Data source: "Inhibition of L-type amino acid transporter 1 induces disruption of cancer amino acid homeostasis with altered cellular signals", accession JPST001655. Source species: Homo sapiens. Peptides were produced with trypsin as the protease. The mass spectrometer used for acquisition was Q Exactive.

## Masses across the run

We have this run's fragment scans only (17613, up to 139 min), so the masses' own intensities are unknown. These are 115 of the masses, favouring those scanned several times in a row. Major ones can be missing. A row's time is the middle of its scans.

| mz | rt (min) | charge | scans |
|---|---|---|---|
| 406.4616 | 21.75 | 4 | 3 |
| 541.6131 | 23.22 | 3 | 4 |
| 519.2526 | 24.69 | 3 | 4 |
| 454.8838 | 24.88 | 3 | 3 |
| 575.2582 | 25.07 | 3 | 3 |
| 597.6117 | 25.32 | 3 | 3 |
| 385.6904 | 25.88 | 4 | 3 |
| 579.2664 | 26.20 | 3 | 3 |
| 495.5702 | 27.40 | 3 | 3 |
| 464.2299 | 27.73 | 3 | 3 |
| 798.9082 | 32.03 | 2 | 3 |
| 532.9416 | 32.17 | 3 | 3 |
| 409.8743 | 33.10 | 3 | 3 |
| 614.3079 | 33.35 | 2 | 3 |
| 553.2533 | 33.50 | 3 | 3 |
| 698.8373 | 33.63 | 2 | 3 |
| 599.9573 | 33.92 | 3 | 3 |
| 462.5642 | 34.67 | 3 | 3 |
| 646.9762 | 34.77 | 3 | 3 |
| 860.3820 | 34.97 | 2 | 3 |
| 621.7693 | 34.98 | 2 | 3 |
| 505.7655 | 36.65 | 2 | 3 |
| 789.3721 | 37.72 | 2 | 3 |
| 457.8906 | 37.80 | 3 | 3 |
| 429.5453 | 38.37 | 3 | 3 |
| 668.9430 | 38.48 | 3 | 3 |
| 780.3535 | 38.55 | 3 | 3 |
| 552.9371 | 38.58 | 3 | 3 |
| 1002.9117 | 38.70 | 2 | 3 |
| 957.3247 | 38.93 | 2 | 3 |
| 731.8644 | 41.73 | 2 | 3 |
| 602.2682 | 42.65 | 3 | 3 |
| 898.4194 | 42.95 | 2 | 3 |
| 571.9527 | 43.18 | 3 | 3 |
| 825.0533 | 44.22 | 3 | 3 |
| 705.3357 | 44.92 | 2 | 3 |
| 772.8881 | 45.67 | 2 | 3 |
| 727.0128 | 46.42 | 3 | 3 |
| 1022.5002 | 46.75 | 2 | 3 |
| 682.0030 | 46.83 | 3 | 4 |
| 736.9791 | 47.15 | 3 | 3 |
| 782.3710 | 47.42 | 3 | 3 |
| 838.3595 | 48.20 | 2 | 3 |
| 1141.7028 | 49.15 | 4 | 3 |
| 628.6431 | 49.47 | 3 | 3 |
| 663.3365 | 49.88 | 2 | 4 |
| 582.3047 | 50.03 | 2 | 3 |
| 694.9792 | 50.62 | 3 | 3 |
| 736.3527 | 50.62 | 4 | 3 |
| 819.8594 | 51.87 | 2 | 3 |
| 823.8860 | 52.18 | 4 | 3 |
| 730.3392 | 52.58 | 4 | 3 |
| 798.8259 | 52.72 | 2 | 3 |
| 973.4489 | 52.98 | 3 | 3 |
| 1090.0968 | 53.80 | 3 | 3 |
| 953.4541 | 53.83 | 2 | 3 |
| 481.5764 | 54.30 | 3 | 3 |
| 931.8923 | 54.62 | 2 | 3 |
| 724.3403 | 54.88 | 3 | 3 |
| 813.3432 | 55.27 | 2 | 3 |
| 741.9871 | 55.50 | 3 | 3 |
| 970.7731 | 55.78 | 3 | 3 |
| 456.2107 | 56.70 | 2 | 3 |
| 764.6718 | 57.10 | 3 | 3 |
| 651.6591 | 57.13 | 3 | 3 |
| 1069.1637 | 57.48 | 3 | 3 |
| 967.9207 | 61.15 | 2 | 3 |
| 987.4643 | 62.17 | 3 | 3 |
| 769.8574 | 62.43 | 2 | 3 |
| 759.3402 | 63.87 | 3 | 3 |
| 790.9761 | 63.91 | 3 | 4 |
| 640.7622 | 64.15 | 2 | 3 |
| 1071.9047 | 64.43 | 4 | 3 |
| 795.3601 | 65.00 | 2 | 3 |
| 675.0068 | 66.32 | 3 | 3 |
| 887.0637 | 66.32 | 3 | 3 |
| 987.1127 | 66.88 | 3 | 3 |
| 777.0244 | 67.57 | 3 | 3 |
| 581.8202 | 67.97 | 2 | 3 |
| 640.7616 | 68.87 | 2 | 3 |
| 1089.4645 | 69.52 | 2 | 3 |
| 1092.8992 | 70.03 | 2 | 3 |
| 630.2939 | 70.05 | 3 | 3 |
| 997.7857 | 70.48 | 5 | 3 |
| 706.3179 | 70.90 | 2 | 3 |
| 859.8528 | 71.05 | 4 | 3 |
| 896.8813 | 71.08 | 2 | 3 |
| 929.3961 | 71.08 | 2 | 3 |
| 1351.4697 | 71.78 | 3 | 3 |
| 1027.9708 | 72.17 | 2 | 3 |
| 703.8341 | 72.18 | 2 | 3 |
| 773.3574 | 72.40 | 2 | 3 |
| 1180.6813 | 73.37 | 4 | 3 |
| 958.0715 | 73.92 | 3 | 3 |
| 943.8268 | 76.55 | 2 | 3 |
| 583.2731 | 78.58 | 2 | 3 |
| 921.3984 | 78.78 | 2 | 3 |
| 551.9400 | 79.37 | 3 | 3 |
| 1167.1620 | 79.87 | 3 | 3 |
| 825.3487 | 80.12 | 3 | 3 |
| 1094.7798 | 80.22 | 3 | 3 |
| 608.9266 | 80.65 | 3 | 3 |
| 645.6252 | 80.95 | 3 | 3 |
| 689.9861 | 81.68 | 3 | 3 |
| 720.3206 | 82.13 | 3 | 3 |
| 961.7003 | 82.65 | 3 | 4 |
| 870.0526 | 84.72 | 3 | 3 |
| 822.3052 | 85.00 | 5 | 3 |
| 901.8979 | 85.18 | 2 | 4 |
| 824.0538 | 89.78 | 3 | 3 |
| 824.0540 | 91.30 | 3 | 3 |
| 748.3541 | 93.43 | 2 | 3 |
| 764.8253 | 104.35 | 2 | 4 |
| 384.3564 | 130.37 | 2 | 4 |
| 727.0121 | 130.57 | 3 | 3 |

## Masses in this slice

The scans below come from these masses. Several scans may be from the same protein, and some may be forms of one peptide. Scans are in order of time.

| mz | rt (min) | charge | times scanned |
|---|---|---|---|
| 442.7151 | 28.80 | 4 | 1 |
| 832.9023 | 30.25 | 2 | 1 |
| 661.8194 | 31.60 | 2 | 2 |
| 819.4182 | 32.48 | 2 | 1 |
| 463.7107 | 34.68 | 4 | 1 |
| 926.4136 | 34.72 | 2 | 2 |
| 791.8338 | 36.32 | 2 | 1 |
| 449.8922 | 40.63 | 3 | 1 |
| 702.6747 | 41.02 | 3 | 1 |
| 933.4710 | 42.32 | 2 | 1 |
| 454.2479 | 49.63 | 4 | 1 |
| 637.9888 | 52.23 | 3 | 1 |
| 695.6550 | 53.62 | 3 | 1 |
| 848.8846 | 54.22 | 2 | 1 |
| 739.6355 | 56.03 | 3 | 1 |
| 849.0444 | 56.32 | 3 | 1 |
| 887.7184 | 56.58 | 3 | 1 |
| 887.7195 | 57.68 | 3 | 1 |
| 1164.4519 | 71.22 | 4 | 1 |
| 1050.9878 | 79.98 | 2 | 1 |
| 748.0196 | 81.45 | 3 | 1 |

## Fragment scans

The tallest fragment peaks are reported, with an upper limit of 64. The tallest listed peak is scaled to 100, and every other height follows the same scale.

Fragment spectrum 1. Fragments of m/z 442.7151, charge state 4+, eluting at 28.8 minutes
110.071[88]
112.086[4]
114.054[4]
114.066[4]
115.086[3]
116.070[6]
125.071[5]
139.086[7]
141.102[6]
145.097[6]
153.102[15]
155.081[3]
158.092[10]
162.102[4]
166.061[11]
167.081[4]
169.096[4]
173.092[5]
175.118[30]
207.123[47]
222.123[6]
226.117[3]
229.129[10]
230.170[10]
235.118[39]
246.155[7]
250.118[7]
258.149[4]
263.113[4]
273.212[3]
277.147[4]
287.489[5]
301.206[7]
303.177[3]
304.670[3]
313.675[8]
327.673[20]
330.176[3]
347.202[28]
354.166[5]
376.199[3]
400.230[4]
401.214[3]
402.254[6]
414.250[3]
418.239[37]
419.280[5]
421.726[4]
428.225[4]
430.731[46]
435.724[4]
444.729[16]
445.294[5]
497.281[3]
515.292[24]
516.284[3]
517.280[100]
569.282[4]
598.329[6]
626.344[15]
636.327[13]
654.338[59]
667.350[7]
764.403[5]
Peaks accounted for: b(3) = 517.280; imm H = 110.071; b(4) = 654.338; internal HP-CO = 207.123; internal HP = 235.118; y(4) = 418.239; y(1) = 175.118; y(3) = 347.202; y(5) = 515.292; b(4)++ = 327.673; b(6)++ = 444.729; a(4) = 626.344; b(4)-H2O = 636.327; y(1)-NH3 = 158.092; whole tag = 230.170; y(2)-NH3 = 229.129; y(2) = 246.155; b(1) = 301.206; internal AT-CO = 145.097; y(6)-H3PO4 = 598.329; b(2) = 402.254; internal PA-CO = 141.102; internal AT = 173.092; y(5)++ = 258.149; y(4)-H2O = 400.230; internal PA = 169.096; imm R-NH3 = 112.086; b(6)-H2O++ = 435.724; y(4)-NH3 = 401.214; a(1) = 273.212; y(3)-NH3 = 330.176; internal AT-H2O = 155.081; b(5)++ = 376.199; y(5)-H2O = 497.281
Matches:
- (tmt)-ATDHPHPST(ph)PATAR - strong
- (tmt)-ATDHPHPS(ph)TPATAR - very weak

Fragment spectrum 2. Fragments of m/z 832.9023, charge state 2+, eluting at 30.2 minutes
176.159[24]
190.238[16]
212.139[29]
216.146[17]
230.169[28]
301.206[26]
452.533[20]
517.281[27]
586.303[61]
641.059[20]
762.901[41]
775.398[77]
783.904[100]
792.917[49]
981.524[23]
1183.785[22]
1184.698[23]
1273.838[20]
Peaks accounted for: p-H3PO4++ = 783.904; b(4)-H3PO4 = 586.303; whole tag = 230.169; b(3) = 517.281; b(1) = 301.206; y(10) = 981.524
Matches:
- (tmt)-ASES(ph)PARGPSGSPR - weak

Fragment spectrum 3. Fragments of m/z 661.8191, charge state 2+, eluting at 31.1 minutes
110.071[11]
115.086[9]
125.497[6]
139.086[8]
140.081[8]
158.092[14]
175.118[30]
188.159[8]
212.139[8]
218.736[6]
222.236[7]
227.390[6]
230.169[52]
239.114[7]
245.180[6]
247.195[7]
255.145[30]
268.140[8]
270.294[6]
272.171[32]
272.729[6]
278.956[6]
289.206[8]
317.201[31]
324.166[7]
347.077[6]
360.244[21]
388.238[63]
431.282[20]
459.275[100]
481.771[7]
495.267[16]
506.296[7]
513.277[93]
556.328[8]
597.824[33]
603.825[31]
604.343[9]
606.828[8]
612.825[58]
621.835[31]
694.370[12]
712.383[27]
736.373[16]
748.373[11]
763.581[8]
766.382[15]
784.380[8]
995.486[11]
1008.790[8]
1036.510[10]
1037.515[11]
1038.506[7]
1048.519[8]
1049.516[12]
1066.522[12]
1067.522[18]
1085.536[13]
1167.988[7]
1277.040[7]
Peaks accounted for: b(3) = 459.275; y(5) = 513.277; b(2) = 388.238; p-H3PO4++ = 612.825; whole tag = 230.169; y(2) = 272.171; b(1) = 317.201; y(2)-NH3 = 255.145; y(1) = 175.118; b(6)-H3PO4 = 712.383; a(2) = 360.244; a(3) = 431.282; y(5)-H2O = 495.267; y(8)-H3PO4 = 766.382; y(1)-NH3 = 158.092; b(4) = 556.328; a(1) = 289.206
Matches:
- (tmt)-SAAPSS(ph)PGSPR - strong
- (tmt)-SAAPS(ph)SPGSPR - very weak

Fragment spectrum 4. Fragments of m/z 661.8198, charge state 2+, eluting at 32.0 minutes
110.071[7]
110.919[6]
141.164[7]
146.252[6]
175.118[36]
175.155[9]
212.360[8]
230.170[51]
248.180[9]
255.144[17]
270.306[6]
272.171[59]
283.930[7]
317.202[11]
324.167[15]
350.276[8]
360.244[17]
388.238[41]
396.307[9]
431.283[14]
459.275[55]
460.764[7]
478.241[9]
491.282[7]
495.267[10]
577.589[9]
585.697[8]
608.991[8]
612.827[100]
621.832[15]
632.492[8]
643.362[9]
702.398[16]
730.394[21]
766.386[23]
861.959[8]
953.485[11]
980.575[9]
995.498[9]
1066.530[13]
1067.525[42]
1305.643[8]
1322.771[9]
The same precursor as scan 3. A modification may sit on another residue here, which would move the fragments between the two sites. The peaks in common include scan 3's b(1), b(2), b(3), y(1) and y(2).
Peaks accounted for: p-H3PO4++ = 612.827; y(2) = 272.171; b(3) = 459.275; whole tag = 230.170; b(2) = 388.238; y(1) = 175.118; y(8)-H3PO4 = 766.386; b(6) = 730.394; a(2) = 360.244; y(2)-NH3 = 255.144; a(6) = 702.398; a(3) = 431.283; b(9)-H3PO4 = 953.485; b(1) = 317.202; y(5)-H3PO4 = 495.267; b(5) = 643.362
Matches:
- (tmt)-SAAPSSPGS(ph)PR - very strong

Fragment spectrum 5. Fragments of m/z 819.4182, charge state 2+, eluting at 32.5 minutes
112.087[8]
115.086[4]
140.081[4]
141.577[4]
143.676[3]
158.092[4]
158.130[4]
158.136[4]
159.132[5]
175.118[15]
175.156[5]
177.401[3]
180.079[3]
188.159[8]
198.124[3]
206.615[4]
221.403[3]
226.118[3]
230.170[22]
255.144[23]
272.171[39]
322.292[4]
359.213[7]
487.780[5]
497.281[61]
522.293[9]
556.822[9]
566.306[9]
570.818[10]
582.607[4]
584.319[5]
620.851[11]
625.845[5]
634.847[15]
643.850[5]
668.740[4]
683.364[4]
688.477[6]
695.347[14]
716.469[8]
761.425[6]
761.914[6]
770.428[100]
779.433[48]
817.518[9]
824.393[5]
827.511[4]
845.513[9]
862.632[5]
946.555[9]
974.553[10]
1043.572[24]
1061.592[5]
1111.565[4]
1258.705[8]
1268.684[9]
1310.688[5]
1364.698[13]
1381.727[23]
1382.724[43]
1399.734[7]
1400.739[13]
Peaks accounted for: p-H3PO4++ = 770.428; y(4) = 497.281; y(2) = 272.171; b(5)-H3PO4 = 1043.572; y(2)-NH3 = 255.144; whole tag = 230.170; y(1) = 175.118; b(7)-H3PO4++ = 634.847; y(6)-H3PO4 = 695.347; b(4) = 974.553; b(6)-H3PO4++ = 570.818; a(4) = 946.555; a(3) = 817.518; b(5)-H3PO4++ = 522.293; y(5)-H3PO4 = 566.306; b(7)-H3PO4 = 1268.684; b(3) = 845.513; b(2) = 716.469; imm R-NH3 = 112.087; b(1) = 359.213; a(2) = 688.477; b(4)++ = 487.780; y(7)-H3PO4 = 824.393; y(1)-NH3 = 158.092; internal PQ = 226.118; internal PQ-CO = 198.124
Matches:
- (tmt)-EK(tmt)EES(ph)PQPR - very strong

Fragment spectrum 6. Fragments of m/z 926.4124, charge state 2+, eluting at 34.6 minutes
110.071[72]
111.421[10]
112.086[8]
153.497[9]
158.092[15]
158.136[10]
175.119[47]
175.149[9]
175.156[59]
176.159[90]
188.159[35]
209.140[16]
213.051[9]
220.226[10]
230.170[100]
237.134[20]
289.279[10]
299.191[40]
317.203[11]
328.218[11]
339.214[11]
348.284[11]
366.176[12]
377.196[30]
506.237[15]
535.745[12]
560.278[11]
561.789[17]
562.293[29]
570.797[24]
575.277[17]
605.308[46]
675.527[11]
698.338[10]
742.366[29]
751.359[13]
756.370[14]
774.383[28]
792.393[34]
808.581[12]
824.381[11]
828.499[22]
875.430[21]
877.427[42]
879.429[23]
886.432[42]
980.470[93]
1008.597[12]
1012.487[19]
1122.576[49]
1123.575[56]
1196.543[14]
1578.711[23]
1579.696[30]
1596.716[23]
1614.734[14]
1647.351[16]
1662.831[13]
Peaks accounted for: whole tag = 230.170; y(8) = 980.470; imm H = 110.071; y(1) = 175.119; y(5) = 605.308; p-H3PO4++ = 877.427; y(3) = 377.196; y(6) = 742.366; b(6)-H3PO4 = 774.383; y(7) = 879.429; b(7)-H3PO4 = 875.430; b(8)-H3PO4 = 1012.487; b(9)-H3PO4++ = 575.277; y(1)-NH3 = 158.092; y(4) = 506.237; y(10) = 1196.543; internal HVE = 366.176; b(1) = 317.203; imm R-NH3 = 112.086
Matches:
- (tmt)-ST(ph)SATDTHHVEMAR - weak
- (tmt)-S(ph)TSATDTHHVEMAR - very weak
- (tmt)-STS(ph)ATDTHHVEMAR - very weak

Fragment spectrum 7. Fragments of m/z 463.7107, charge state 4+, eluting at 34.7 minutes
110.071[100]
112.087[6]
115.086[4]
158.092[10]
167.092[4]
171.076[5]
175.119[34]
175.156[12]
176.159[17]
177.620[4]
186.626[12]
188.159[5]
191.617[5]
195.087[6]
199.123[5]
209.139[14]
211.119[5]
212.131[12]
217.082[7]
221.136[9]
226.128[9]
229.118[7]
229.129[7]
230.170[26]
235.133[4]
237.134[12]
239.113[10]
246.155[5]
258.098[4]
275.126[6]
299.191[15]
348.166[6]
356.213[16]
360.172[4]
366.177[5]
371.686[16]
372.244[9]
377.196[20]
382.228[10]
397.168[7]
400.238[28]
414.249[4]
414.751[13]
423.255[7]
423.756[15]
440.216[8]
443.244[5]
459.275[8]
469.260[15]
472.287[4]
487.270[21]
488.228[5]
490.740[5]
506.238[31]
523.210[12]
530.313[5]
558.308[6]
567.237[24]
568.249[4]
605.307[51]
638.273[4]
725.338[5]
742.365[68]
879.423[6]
Peaks accounted for: imm H = 110.071; y(6) = 742.365; y(5) = 605.307; y(1) = 175.119; y(4) = 506.238; b(2)-H3PO4 = 400.238; whole tag = 230.170; b(3)-H2O = 567.237; b(3)-H3PO4 = 487.270; y(3) = 377.196; y(6)++ = 371.686; internal HV-CO = 209.139; internal HV = 237.134; internal TH = 239.113; y(1)-NH3 = 158.092; y(7)++ = 440.216; y(2)-NH3 = 229.129; internal VE = 229.118; b(1) = 397.168; internal TD = 217.082; internal HH = 275.126; internal HVE-H2O = 348.166; y(7) = 879.423; b(4)-H3PO4 = 558.308; imm R-NH3 = 112.087; y(2) = 246.155; y(4)-H2O = 488.228; internal HVE = 366.177; y(8)++ = 490.740; y(6)-NH3 = 725.338; internal TH-CO = 211.119; y(3)-NH3 = 360.172; b(4)-H2O = 638.273
Matches:
- (tmt)-S(ph)TSATDTHHVEMAR - very strong

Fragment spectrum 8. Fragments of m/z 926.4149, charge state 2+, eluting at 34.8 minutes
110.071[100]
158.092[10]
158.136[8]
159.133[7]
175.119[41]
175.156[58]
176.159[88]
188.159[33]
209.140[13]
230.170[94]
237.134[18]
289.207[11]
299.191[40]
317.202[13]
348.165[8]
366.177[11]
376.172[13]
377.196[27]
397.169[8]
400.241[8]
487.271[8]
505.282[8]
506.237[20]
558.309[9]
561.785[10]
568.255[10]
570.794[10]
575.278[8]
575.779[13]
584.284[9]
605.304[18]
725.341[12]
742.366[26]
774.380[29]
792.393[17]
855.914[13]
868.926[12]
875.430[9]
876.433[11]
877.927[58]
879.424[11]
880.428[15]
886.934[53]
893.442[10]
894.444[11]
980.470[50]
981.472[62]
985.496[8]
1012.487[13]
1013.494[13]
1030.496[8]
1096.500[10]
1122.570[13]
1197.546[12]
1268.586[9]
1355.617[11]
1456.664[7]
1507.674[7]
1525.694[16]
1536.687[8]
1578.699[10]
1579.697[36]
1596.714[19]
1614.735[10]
Peaks accounted for: imm H = 110.071; whole tag = 230.170; y(8) 13C = 981.472; y(8) = 980.470; y(1) = 175.119; b(6)-H3PO4 = 774.380; y(3) = 377.196; y(6) = 742.366; y(4) = 506.237; y(5) = 605.304; internal THH = 376.172; b(8)-H3PO4 13C = 1013.494; b(8)-H3PO4 = 1012.487; y(6)-NH3 = 725.341; internal HVE = 366.177; y(7) = 879.424; y(1)-NH3 = 158.092; b(7)-H3PO4 = 875.430; b(4)-H3PO4 = 558.309; b(9)-H3PO4++ = 575.278; b(1) = 397.169; b(2)-H3PO4 = 400.241; internal HVE-H2O = 348.165; b(3)-H3PO4 = 487.271
Matches:
- (tmt)-S(ph)TSATDTHHVEMAR - weak
- (tmt)-STSAT(ph)DTHHVEMAR - very weak
- (tmt)-ST(ph)SATDTHHVEMAR - very weak
- (tmt)-STS(ph)ATDTHHVEMAR - very weak

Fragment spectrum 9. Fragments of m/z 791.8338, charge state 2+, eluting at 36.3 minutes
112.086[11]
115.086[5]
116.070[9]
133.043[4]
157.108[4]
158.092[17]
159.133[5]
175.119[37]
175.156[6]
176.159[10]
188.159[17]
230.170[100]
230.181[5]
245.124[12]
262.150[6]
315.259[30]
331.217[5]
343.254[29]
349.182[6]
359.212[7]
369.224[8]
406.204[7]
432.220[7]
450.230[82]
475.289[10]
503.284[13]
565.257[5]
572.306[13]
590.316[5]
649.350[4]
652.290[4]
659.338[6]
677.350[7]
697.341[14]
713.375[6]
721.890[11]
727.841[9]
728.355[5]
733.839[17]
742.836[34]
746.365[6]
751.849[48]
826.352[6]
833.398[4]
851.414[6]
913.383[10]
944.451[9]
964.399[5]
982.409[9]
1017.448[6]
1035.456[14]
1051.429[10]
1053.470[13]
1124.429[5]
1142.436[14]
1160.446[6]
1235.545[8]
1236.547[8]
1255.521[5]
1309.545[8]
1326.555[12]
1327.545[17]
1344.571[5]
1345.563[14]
Peaks accounted for: whole tag = 230.170; y(4) = 450.230; y(1) = 175.119; a(1) = 315.259; b(1) = 343.254; y(1)-NH3 = 158.092; b(8)-H3PO4 = 1035.456; y(11)-H3PO4 = 1142.436; b(2) = 503.284; b(3)-H3PO4 = 572.306; y(2)-NH3 = 245.124; imm R-NH3 = 112.086; y(9) = 913.383; a(2) = 475.289; y(10)-H3PO4 = 982.409; y(4)-H2O = 432.220; y(8) = 826.352; y(3) = 349.182; b(4)-H3PO4 = 659.338; y(2) = 262.150; b(5)-H3PO4 = 746.365; y(5) = 565.257; y(1)-H2O = 157.108; b(6)-H3PO4 = 833.398; y(6) = 652.290; imm C(cam) = 133.043
Matches:
- (tmt)-LC(cam)S(ph)SSSSDTSSR - weak
- (tmt)-LC(cam)SS(ph)SSSDTSSR - very weak
- (tmt)-LC(cam)SSS(ph)SSDTSSR - very weak
- (tmt)-LC(cam)SSSS(ph)SDTSSR - very weak

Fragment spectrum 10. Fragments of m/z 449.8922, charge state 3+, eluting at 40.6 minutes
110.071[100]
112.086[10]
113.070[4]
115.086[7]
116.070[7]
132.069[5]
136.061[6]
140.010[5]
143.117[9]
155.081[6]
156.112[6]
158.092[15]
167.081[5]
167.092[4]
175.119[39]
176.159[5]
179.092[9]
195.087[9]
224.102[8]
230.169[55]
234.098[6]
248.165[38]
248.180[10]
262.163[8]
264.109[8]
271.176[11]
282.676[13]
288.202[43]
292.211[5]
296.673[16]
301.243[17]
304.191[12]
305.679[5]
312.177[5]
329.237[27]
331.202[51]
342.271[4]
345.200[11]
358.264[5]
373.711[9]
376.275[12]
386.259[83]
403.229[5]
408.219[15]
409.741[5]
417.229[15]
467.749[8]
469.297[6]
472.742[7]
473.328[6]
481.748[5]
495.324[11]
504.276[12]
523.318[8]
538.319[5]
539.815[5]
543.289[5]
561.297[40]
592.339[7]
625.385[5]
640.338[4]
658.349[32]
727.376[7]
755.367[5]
Peaks accounted for: imm H = 110.071; b(2) = 386.259; whole tag = 230.169; y(2) = 288.202; y(5) = 561.297; y(1) = 175.119; y(6) = 658.349; b(1) = 329.237; a(1) = 301.243; b(4)-H3PO4++ = 296.673; p-H3PO4+++ = 417.229; y(1)-NH3 = 158.092; y(4) = 504.276; y(2)-NH3 = 271.176; a(3) = 495.324; b(5)-H3PO4++ = 345.200; imm R-NH3 = 112.086; b(6)-H3PO4++ = 373.711; internal GH = 195.087; b(3)++ = 262.163; b(3) = 523.318; b(4)-H3PO4 = 592.339; y(7)-H3PO4 = 727.376; internal PG = 155.081; b(8)-H3PO4++ = 481.748; y(5)-H2O = 543.289; a(2) = 358.264; y(6)-H2O = 640.338; internal GH-CO = 167.092
Matches:
- (tmt)-VGHS(ph)PGSELR - very strong

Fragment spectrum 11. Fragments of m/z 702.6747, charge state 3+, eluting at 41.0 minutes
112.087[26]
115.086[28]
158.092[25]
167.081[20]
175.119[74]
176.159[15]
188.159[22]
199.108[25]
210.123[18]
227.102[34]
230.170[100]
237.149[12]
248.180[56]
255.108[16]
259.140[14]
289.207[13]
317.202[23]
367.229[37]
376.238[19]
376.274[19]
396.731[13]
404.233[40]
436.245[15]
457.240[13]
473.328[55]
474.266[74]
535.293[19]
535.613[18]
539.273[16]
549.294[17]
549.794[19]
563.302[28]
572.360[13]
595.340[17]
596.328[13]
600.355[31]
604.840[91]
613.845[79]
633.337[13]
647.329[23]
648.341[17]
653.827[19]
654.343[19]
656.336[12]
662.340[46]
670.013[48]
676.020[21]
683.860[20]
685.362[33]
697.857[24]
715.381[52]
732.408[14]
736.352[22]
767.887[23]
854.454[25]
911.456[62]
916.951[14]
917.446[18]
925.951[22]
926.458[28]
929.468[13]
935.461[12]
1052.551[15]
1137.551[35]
Peaks accounted for: whole tag = 230.170; y(4) = 474.266; y(1) = 175.119; y(9)-H3PO4 = 911.456; b(5) = 715.381; p-H3PO4+++ = 670.013; b(10)++ = 662.340; b(2) = 404.233; y(11)-H3PO4 = 1137.551; internal PE = 227.102; y(7)-H3PO4 = 685.362; b(4) = 600.355; imm R-NH3 = 112.087; b(6)-NH3 = 854.454; internal PT = 199.108; y(1)-NH3 = 158.092; b(11)++ = 697.857; b(1) = 317.202; y(12)-H3PO4++ = 647.329; b(13)-H3PO4++ = 767.887; b(10)-NH3++ = 653.827; a(2) = 376.238; b(8)++ 13C = 549.794; b(8)++ = 549.294; b(6)++ = 436.245; y(2)-NH3 = 259.140; a(4) = 572.360; y(4)-NH3 = 457.240; a(1) = 289.207
Matches:
- (tmt)-SSPVDRPEPEAAS(ph)PTTR - very strong

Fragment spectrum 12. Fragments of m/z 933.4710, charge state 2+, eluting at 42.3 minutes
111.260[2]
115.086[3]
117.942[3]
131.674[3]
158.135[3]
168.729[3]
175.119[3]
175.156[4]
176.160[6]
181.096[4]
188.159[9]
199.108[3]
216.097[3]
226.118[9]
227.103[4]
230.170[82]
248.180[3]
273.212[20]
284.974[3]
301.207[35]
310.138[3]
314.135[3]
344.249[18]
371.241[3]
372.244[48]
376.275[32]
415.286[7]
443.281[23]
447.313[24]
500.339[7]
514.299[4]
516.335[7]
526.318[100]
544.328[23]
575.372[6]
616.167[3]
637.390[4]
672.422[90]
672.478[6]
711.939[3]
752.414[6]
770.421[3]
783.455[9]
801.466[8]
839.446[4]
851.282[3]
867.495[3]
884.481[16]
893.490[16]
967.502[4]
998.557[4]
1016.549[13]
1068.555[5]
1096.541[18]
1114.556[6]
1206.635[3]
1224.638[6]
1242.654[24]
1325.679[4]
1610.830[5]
Peaks accounted for: b(4)-H3PO4 = 526.318; y(4) = 672.422; whole tag = 230.170; b(2) = 372.244; b(1) = 301.207; y(1) = 376.275; y(2) = 447.313; y(9) = 1242.654; b(3) = 443.281; a(1) = 273.212; b(9)-H3PO4 = 1096.541; a(2) = 344.249; p-H3PO4++ = 884.481; y(7) = 1016.549; y(5)-H2O = 783.455; internal PQ = 226.118; y(5) = 801.466; a(3) = 415.286; b(6)-H3PO4 = 752.414; y(9)-H2O = 1224.638; y(3) = 575.372; b(7)-H3PO4 = 839.446; b(8)-H3PO4 = 967.502; y(10)-H3PO4 = 1325.679; internal PE = 227.103; internal SQ = 216.097; internal PE-CO = 199.108; internal PES = 314.135
Matches:
- (tmt)-AAAT(ph)PESQEPQAK(tmt) - moderate
- (tmt)-AAATPES(ph)QEPQAK(tmt) - very weak

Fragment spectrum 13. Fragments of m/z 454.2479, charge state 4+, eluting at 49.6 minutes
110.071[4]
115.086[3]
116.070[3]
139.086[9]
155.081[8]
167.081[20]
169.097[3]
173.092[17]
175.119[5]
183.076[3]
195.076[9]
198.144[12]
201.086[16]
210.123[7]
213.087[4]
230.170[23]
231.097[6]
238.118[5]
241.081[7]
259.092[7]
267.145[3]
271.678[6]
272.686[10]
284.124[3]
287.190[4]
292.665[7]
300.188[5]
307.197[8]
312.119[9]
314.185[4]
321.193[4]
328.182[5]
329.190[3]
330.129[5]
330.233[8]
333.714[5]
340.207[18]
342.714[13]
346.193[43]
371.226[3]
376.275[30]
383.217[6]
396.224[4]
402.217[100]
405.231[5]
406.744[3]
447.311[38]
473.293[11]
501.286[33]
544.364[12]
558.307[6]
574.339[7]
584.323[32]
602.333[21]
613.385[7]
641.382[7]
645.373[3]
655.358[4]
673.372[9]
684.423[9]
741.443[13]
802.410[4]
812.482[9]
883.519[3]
Peaks accounted for: b(2) = 402.217; y(2) = 447.311; b(3) = 501.286; b(4)-H2O = 584.323; y(1) = 376.275; whole tag = 230.170; b(4) = 602.333; internal S(-h2o)P = 167.081; internal TA = 173.092; internal AE = 201.086; y(5)++ = 342.714; y(6) = 741.443; y(3) = 544.364; a(3) = 473.293; y(3)++ = 272.686; internal AEE-H2O = 312.119; y(5) = 684.423; y(7) = 812.482; internal S(-h2o)P-CO = 139.086; b(5) = 673.372; y(4)++ = 307.197; internal TA-H2O = 155.081; internal EE-H2O = 241.081; a(4) = 574.339; internal EE = 259.092; y(4) = 613.385; internal EE-CO = 231.097; internal AS(-h2o)P = 238.118; internal AEE = 330.129; y(5)-H2O++ = 333.714; b(6) = 802.410; b(5)-H2O = 655.358; b(1) = 287.190; internal AE-H2O = 183.076; a(5) = 645.373; y(7)++ = 406.744; y(6)++ = 371.226; internal PA = 169.097; y(8) = 883.519
Matches:
- (tmt)-GDVTAEEAAGAS(-h2o)PAK(tmt) - strong

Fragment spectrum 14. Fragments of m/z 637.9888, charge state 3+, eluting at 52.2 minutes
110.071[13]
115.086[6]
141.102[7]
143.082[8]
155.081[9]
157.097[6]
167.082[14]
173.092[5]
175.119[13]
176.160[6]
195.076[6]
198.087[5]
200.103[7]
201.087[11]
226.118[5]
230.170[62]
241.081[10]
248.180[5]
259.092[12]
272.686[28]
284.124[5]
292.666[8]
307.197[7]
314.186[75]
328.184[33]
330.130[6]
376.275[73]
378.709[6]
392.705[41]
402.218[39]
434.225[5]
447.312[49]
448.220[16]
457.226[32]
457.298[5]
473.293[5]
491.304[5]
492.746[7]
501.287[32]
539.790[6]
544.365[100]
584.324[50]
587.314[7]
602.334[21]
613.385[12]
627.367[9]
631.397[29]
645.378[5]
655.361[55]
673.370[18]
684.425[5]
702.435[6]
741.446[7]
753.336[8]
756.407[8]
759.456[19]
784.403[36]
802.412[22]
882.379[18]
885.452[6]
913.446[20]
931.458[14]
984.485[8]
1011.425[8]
Compared with scan 13, this peptide measures about 97.98 Da heavier. The peaks in common include scan 13's b(2), b(3), y(1), y(2), y(3) and y(3)++.
Peaks accounted for: y(3) = 544.365; y(1) = 376.275; whole tag = 230.170; b(5)-H3PO4 = 655.361; b(4)-H3PO4 = 584.324; y(2) = 447.312; b(2) = 402.218; b(6)-H3PO4 = 784.403; b(3) = 501.287; y(4) = 631.397; y(3)++ = 272.686; b(7)-H3PO4 = 913.446; y(6) = 759.456; b(6) = 882.379; internal EE = 259.092; y(4)-H2O = 613.385; internal AE = 201.087; internal EE-H2O = 241.081; b(8)-H3PO4 = 984.485; internal AA = 143.082; b(5) = 753.336; b(7) = 1011.425; internal AAG = 200.103; y(6)-H2O = 741.446; y(4)-H2O++ = 307.197; y(5) = 702.435; internal AEE = 330.130; internal AA-CO = 115.086; a(3) = 473.293; internal AE-CO = 173.092; y(5)-H2O = 684.425
Matches:
- (tmt)-GDVT(ph)AEEAAGASPAK(tmt) - very strong

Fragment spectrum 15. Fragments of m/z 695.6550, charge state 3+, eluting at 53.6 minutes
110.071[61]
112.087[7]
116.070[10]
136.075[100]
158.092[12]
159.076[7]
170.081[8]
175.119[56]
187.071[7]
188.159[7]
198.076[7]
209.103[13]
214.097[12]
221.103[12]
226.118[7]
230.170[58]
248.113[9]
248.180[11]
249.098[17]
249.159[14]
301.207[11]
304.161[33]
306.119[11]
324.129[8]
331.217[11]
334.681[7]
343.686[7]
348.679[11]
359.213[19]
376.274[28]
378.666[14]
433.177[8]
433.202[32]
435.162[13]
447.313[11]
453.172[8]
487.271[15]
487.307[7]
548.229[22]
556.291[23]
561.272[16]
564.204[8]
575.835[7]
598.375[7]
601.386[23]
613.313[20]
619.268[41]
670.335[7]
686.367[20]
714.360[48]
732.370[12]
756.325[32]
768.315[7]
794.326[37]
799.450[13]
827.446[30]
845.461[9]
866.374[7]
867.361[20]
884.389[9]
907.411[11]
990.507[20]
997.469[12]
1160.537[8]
Peaks accounted for: imm Y = 136.075; imm H = 110.071; whole tag = 230.170; y(1) = 175.119; b(5)-H3PO4 = 714.360; y(5) = 619.268; b(5)-H2O = 794.326; y(2) = 304.161; y(6) = 756.325; y(3) = 433.202; b(6)-H3PO4 = 827.446; b(3)-H3PO4 = 556.291; y(4) = 548.229; b(4)-H3PO4 = 613.313; y(7)-NH3 = 867.361; b(7)-H3PO4 = 990.507; b(1) = 359.213; b(2) = 487.271; y(6)++ = 378.666; internal HA = 209.103; y(1)-NH3 = 158.092; y(8) = 997.469; a(1) = 331.217; b(6)-H2O = 907.411; y(7) = 884.389; internal HAD = 324.129; internal HADE = 453.172; y(9) = 1160.537; y(7)-H2O = 866.374; imm R-NH3 = 112.087; internal GT = 159.076; internal AD = 187.071
Matches:
- (tmt)-EQS(ph)GTIYLQHADEER - strong

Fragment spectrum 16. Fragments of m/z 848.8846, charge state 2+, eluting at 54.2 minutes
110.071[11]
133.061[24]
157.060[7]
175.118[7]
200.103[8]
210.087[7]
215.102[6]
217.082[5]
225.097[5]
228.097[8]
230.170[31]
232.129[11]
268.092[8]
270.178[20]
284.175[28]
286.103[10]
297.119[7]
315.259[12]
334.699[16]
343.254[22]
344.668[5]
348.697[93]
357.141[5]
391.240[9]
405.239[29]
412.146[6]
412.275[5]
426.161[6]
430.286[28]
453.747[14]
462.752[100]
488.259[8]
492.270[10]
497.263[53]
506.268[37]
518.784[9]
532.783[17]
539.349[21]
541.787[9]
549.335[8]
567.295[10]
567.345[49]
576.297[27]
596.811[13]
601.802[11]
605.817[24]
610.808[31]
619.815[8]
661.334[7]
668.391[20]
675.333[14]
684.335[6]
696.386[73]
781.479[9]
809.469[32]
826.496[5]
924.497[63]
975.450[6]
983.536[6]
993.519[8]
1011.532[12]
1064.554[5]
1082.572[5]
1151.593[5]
Peaks accounted for: b(6)++ = 462.752; b(4) = 696.386; b(6) = 924.497; b(7)-H2O++ = 497.263; b(3) = 567.345; b(7)++ = 506.268; b(5) = 809.469; whole tag = 230.170; b(2) = 430.286; b(9)-H3PO4++ = 576.297; y(1) = 133.061; b(1) = 343.254; a(3) = 539.349; a(4) = 668.391; b(8)-H2O++ = 532.783; b(6)-H2O++ = 453.747; a(1) = 315.259; b(7) = 1011.532; y(2) = 232.129; imm H = 110.071; b(8)++ = 541.787; a(5) = 781.479; b(3)-H2O = 549.335; b(7)-H2O = 993.519; b(10)-H3PO4++ = 619.815; y(2)-NH3 = 215.102; b(11)-H3PO4++ = 684.335; a(7) = 983.536; b(9)-H3PO4 = 1151.593; internal SE = 217.082; internal SH = 225.097; b(8) = 1082.572; b(2)-H2O = 412.275; b(8)-H2O = 1064.554
Matches:
- (tmt)-ISHELDSAS(ph)SEVN - strong
- (tmt)-ISHELDSASS(ph)EVN - very weak

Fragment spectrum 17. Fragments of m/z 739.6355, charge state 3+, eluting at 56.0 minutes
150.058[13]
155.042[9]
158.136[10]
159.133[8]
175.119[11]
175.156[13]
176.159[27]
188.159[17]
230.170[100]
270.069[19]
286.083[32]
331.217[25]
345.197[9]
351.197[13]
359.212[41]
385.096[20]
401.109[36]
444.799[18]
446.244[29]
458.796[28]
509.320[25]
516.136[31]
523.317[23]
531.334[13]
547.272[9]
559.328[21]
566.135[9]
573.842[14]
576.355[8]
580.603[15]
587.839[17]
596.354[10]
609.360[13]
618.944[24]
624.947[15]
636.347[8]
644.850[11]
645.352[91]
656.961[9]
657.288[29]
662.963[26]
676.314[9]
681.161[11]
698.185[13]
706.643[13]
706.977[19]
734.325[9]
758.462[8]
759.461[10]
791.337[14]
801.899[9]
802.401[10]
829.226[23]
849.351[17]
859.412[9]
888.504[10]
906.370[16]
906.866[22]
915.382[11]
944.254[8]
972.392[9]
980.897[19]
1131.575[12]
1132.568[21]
Peaks accounted for: nothing assigned
Matches: unidentified

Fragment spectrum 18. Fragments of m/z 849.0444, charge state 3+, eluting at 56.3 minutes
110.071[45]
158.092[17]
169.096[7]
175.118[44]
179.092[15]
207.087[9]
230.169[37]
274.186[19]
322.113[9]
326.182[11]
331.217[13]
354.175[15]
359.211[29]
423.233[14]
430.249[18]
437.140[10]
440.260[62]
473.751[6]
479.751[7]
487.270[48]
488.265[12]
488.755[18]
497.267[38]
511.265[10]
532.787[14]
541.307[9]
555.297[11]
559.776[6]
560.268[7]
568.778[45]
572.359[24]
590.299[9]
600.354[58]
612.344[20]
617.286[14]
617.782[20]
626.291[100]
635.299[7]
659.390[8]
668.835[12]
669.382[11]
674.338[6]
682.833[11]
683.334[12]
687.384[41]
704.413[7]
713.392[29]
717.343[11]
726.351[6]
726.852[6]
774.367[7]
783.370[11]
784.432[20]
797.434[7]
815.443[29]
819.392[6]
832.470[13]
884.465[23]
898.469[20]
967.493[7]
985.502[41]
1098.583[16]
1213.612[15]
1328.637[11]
Peaks accounted for: b(10)-H3PO4++ = 626.291; y(4)-H3PO4 = 440.260; b(4) = 600.354; b(3) = 487.270; imm H = 110.071; b(9)-H3PO4++ = 568.778; y(1) = 175.118; y(10)-H3PO4 = 985.502; b(5) = 687.384; whole tag = 230.169; b(1) = 359.211; y(7)-H3PO4 = 713.392; b(6) = 815.443; a(4) = 572.359; b(7)-H3PO4 = 884.465; y(8)-H3PO4 = 784.432; y(9)-H3PO4 = 898.469; y(6)-H3PO4 = 612.344; y(2) = 274.186; b(2) = 430.249; y(1)-NH3 = 158.092; y(11)-H3PO4 = 1098.583; y(12)-H3PO4 = 1213.612; a(1) = 331.217; b(11)-H3PO4++ 13C = 683.334; b(11)-H3PO4++ = 682.833; y(13)-H3PO4 = 1328.637; b(13)-H3PO4++ = 783.370; b(8)-H3PO4++ = 511.265; internal ATPS(ph) = 437.140; y(5)-H3PO4 = 541.307; a(5) = 659.390; b(6)-H2O = 797.434; b(12)-H3PO4++ 13C = 726.852; b(12)-H3PO4++ = 726.351
Matches:
- (tmt)-EAGLSQS(ph)HDDLSNATATPS(ph)VR - strong

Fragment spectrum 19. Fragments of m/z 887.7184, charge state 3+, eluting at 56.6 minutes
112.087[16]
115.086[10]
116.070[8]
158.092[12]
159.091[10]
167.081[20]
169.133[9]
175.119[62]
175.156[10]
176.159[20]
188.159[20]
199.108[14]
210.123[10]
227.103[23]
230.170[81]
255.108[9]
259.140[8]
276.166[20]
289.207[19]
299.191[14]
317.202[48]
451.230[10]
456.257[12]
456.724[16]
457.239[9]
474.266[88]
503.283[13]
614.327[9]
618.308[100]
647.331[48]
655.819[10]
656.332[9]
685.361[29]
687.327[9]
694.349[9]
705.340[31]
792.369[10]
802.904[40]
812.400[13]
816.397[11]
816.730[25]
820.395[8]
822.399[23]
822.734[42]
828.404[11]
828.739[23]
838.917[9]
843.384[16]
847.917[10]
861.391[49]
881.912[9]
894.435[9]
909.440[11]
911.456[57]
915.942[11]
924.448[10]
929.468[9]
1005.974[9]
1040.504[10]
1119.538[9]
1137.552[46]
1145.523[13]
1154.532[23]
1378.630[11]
Compared with scan 11, this peptide measures about 555.13 Da heavier. Shared peaks include scan 11's b(1), y(1) and y(4).
Peaks accounted for: b(3) = 618.308; y(4) = 474.266; whole tag = 230.170; y(1) = 175.119; y(9)-H3PO4 = 911.456; b(6)-H3PO4 = 861.391; b(1) = 317.202; y(12)-H3PO4++ = 647.331; y(11)-H3PO4 = 1137.552; y(15)-H3PO4++ = 802.904; b(4) = 705.340; y(7)-H3PO4 = 685.361; internal PE = 227.103; y(2) = 276.166; a(1) = 289.207; y(15)-NH3++ = 843.384; imm R-NH3 = 112.087; internal PT = 199.108; b(2) = 503.283; y(1)-NH3 = 158.092; y(4)-H2O = 456.257; b(5) = 792.369; y(10)-H3PO4 = 1040.504; imm W = 159.091; b(4)-H2O = 687.327; y(4)-NH3 = 457.239; y(6)-H3PO4 = 614.327; internal PVDRPE = 694.349; y(2)-NH3 = 259.140
Matches:
- (tmt)-SWDSSS(ph)PVDRPEPEAAS(ph)PTTR - very strong

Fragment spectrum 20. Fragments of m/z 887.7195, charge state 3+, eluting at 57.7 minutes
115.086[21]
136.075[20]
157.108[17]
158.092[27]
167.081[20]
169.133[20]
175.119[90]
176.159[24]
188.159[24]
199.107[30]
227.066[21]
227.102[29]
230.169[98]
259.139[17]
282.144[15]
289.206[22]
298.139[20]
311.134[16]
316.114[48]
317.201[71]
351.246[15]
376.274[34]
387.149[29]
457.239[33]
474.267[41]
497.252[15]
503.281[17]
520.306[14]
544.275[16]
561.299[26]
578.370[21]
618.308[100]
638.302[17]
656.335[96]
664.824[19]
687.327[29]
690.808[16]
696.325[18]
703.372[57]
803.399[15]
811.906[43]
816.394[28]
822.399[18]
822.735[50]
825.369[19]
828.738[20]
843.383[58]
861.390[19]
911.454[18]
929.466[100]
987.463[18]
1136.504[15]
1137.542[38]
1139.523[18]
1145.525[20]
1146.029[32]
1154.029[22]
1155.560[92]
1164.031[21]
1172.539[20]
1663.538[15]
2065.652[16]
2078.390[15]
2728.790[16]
The same precursor as scan 19. A modification may sit on another residue here, which would move the fragments between the two sites. Shared peaks include scan 19's b(1), b(2), b(3), y(1) and y(4).
Peaks accounted for: y(9) = 929.466; b(3) = 618.308; whole tag = 230.169; y(12)++ = 656.335; y(11) = 1155.560; y(1) = 175.119; b(1) = 317.201; y(7) = 703.372; y(15)++ = 811.906; y(4) = 474.267; y(11)-H2O = 1137.542; y(4)-NH3 = 457.239; internal PT = 199.107; b(4)-H3PO4 = 687.327; internal PE = 227.102; y(1)-NH3 = 158.092; y(5) = 561.299; a(1) = 289.206; internal PEA = 298.139; y(9)-H2O = 911.454; b(2) = 503.281; y(2)-NH3 = 259.139; y(1)-H2O = 157.108; y(5)-NH3 = 544.275; y(15)-NH3++ = 803.399
Matches:
- (tmt)-SWDS(ph)SS(ph)PVDRPEPEAASPTTR - weak
- (tmt)-SWDSS(ph)S(ph)PVDRPEPEAASPTTR - very weak
- (tmt)-SWDS(ph)S(ph)SPVDRPEPEAASPTTR - very weak

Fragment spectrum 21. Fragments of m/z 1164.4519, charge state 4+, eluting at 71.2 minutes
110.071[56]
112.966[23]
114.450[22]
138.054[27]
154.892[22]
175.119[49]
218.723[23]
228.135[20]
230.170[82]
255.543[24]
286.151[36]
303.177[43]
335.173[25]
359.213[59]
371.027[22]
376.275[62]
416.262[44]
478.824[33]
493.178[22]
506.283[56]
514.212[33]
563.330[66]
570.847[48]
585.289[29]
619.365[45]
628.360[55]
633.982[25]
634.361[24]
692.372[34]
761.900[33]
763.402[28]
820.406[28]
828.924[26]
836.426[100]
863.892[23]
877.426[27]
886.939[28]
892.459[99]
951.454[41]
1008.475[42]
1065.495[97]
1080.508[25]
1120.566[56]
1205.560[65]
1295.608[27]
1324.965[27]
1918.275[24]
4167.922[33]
Peaks accounted for: y(7) = 836.426; y(10) = 1065.495; whole tag = 230.170; y(4) = 563.330; b(8)-H3PO4++ = 628.360; y(1) = 175.119; b(7)-H3PO4++ = 570.847; y(3) = 416.262; y(2) = 303.177; y(9) = 1008.475; y(8) = 951.454; y(2)-NH3 = 286.151; y(5) = 692.372; b(5)++ = 478.824
Matches:
- (tmt)-RAAAK(tmt)S(ph)DDTS(ph)DDDFM(ox)EEGGEEDGGS(ph)DGMGGDGSEFLQR - weak
- (tmt)-RAAAK(tmt)S(ph)DDT(ph)SDDDFM(ox)EEGGEEDGGS(ph)DGMGGDGSEFLQR - very weak

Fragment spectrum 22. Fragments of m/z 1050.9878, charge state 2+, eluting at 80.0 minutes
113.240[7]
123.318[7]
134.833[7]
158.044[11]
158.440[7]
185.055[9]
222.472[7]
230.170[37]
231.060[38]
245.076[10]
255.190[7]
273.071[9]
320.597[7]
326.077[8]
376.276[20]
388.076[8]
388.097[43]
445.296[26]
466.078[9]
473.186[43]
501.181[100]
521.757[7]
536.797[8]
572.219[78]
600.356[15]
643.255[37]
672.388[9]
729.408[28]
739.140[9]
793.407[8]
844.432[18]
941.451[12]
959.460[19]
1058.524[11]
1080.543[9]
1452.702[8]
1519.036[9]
Peaks accounted for: nothing assigned
Matches: unknown

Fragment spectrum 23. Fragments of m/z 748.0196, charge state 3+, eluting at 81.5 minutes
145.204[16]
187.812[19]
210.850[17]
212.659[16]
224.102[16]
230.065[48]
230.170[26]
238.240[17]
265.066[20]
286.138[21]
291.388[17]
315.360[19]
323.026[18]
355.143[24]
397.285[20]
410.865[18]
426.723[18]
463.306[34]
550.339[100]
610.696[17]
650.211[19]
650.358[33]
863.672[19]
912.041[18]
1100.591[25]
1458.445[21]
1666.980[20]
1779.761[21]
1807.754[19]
Peaks accounted for: nothing assigned
Matches: unknown

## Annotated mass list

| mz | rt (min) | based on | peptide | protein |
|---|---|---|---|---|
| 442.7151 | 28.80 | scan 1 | (tmt)-ATDHPHPST(ph)PATAR (site uncertain) | CIT |
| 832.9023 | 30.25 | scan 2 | (tmt)-ASES(ph)PARGPSGSPR (uncertain) | DYNC1LI2, if the peptide is right |
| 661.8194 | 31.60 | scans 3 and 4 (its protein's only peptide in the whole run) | (tmt)-SAAPSSPGS(ph)PR | CDT1 (rests on one peptide) |
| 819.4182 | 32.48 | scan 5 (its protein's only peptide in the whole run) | (tmt)-EK(tmt)EES(ph)PQPR | CUSTOS (rests on one peptide) |
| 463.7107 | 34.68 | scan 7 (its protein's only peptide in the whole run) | (tmt)-S(ph)TSATDTHHVEMAR | BCKDK (rests on one peptide) |
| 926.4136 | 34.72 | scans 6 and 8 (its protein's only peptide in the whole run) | (tmt)-S(ph)TSATDTHHVEMAR (site uncertain) | BCKDK (rests on one peptide) |
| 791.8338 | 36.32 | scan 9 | (tmt)-LC(cam)S(ph)SSSSDTSSR (site uncertain) | ZC3HC1 |
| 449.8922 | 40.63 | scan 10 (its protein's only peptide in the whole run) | (tmt)-VGHS(ph)PGSELR | MYBL1 (rests on one peptide) |
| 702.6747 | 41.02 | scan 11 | (tmt)-SSPVDRPEPEAAS(ph)PTTR | ZC3HC1 |
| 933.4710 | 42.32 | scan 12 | (tmt)-AAAT(ph)PESQEPQAK(tmt) (site uncertain) | MARCKSL1 |
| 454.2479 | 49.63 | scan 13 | (tmt)-GDVTAEEAAGAS(-h2o)PAK(tmt) | MARCKSL1 |
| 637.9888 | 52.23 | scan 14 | (tmt)-GDVT(ph)AEEAAGASPAK(tmt) | MARCKSL1 |
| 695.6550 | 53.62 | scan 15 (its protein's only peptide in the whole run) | (tmt)-EQS(ph)GTIYLQHADEER | NUP62 (rests on one peptide) |
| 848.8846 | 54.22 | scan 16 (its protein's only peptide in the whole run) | (tmt)-ISHELDSAS(ph)SEVN (site uncertain) | SPP1 (rests on one peptide) |
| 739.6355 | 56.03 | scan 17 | not assigned | - |
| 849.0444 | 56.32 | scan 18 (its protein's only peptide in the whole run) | (tmt)-EAGLSQS(ph)HDDLSNATATPS(ph)VR | C2CD2L (rests on one peptide) |
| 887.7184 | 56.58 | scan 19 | (tmt)-SWDSSS(ph)PVDRPEPEAAS(ph)PTTR | ZC3HC1 |
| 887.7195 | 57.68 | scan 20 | (tmt)-SWDS(ph)SS(ph)PVDRPEPEAASPTTR (site uncertain) | ZC3HC1 |
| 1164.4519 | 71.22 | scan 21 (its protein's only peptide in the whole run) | (tmt)-RAAAK(tmt)S(ph)DDTS(ph)DDDFM(ox)EEGGEEDGGS(ph)DGMGGDGSEFLQR (uncertain) | HEXIM1, if the peptide is right (rests on one peptide) |
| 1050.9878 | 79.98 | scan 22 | not assigned | - |
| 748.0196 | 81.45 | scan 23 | not assigned | - |

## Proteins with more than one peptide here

- Scans 9, 11, 19 and 20: 3 peptides of Zinc finger C3HC-type protein 1 (ZC3HC1, Q86WB0). These scans cover residues 354-374 and 405-416 of its 502 residues.
- Scans 12, 13 and 14: 2 peptides of MARCKS-related protein (MARCKSL1, P49006). These scans cover residues 11-25 and 145-157 of its 195 residues.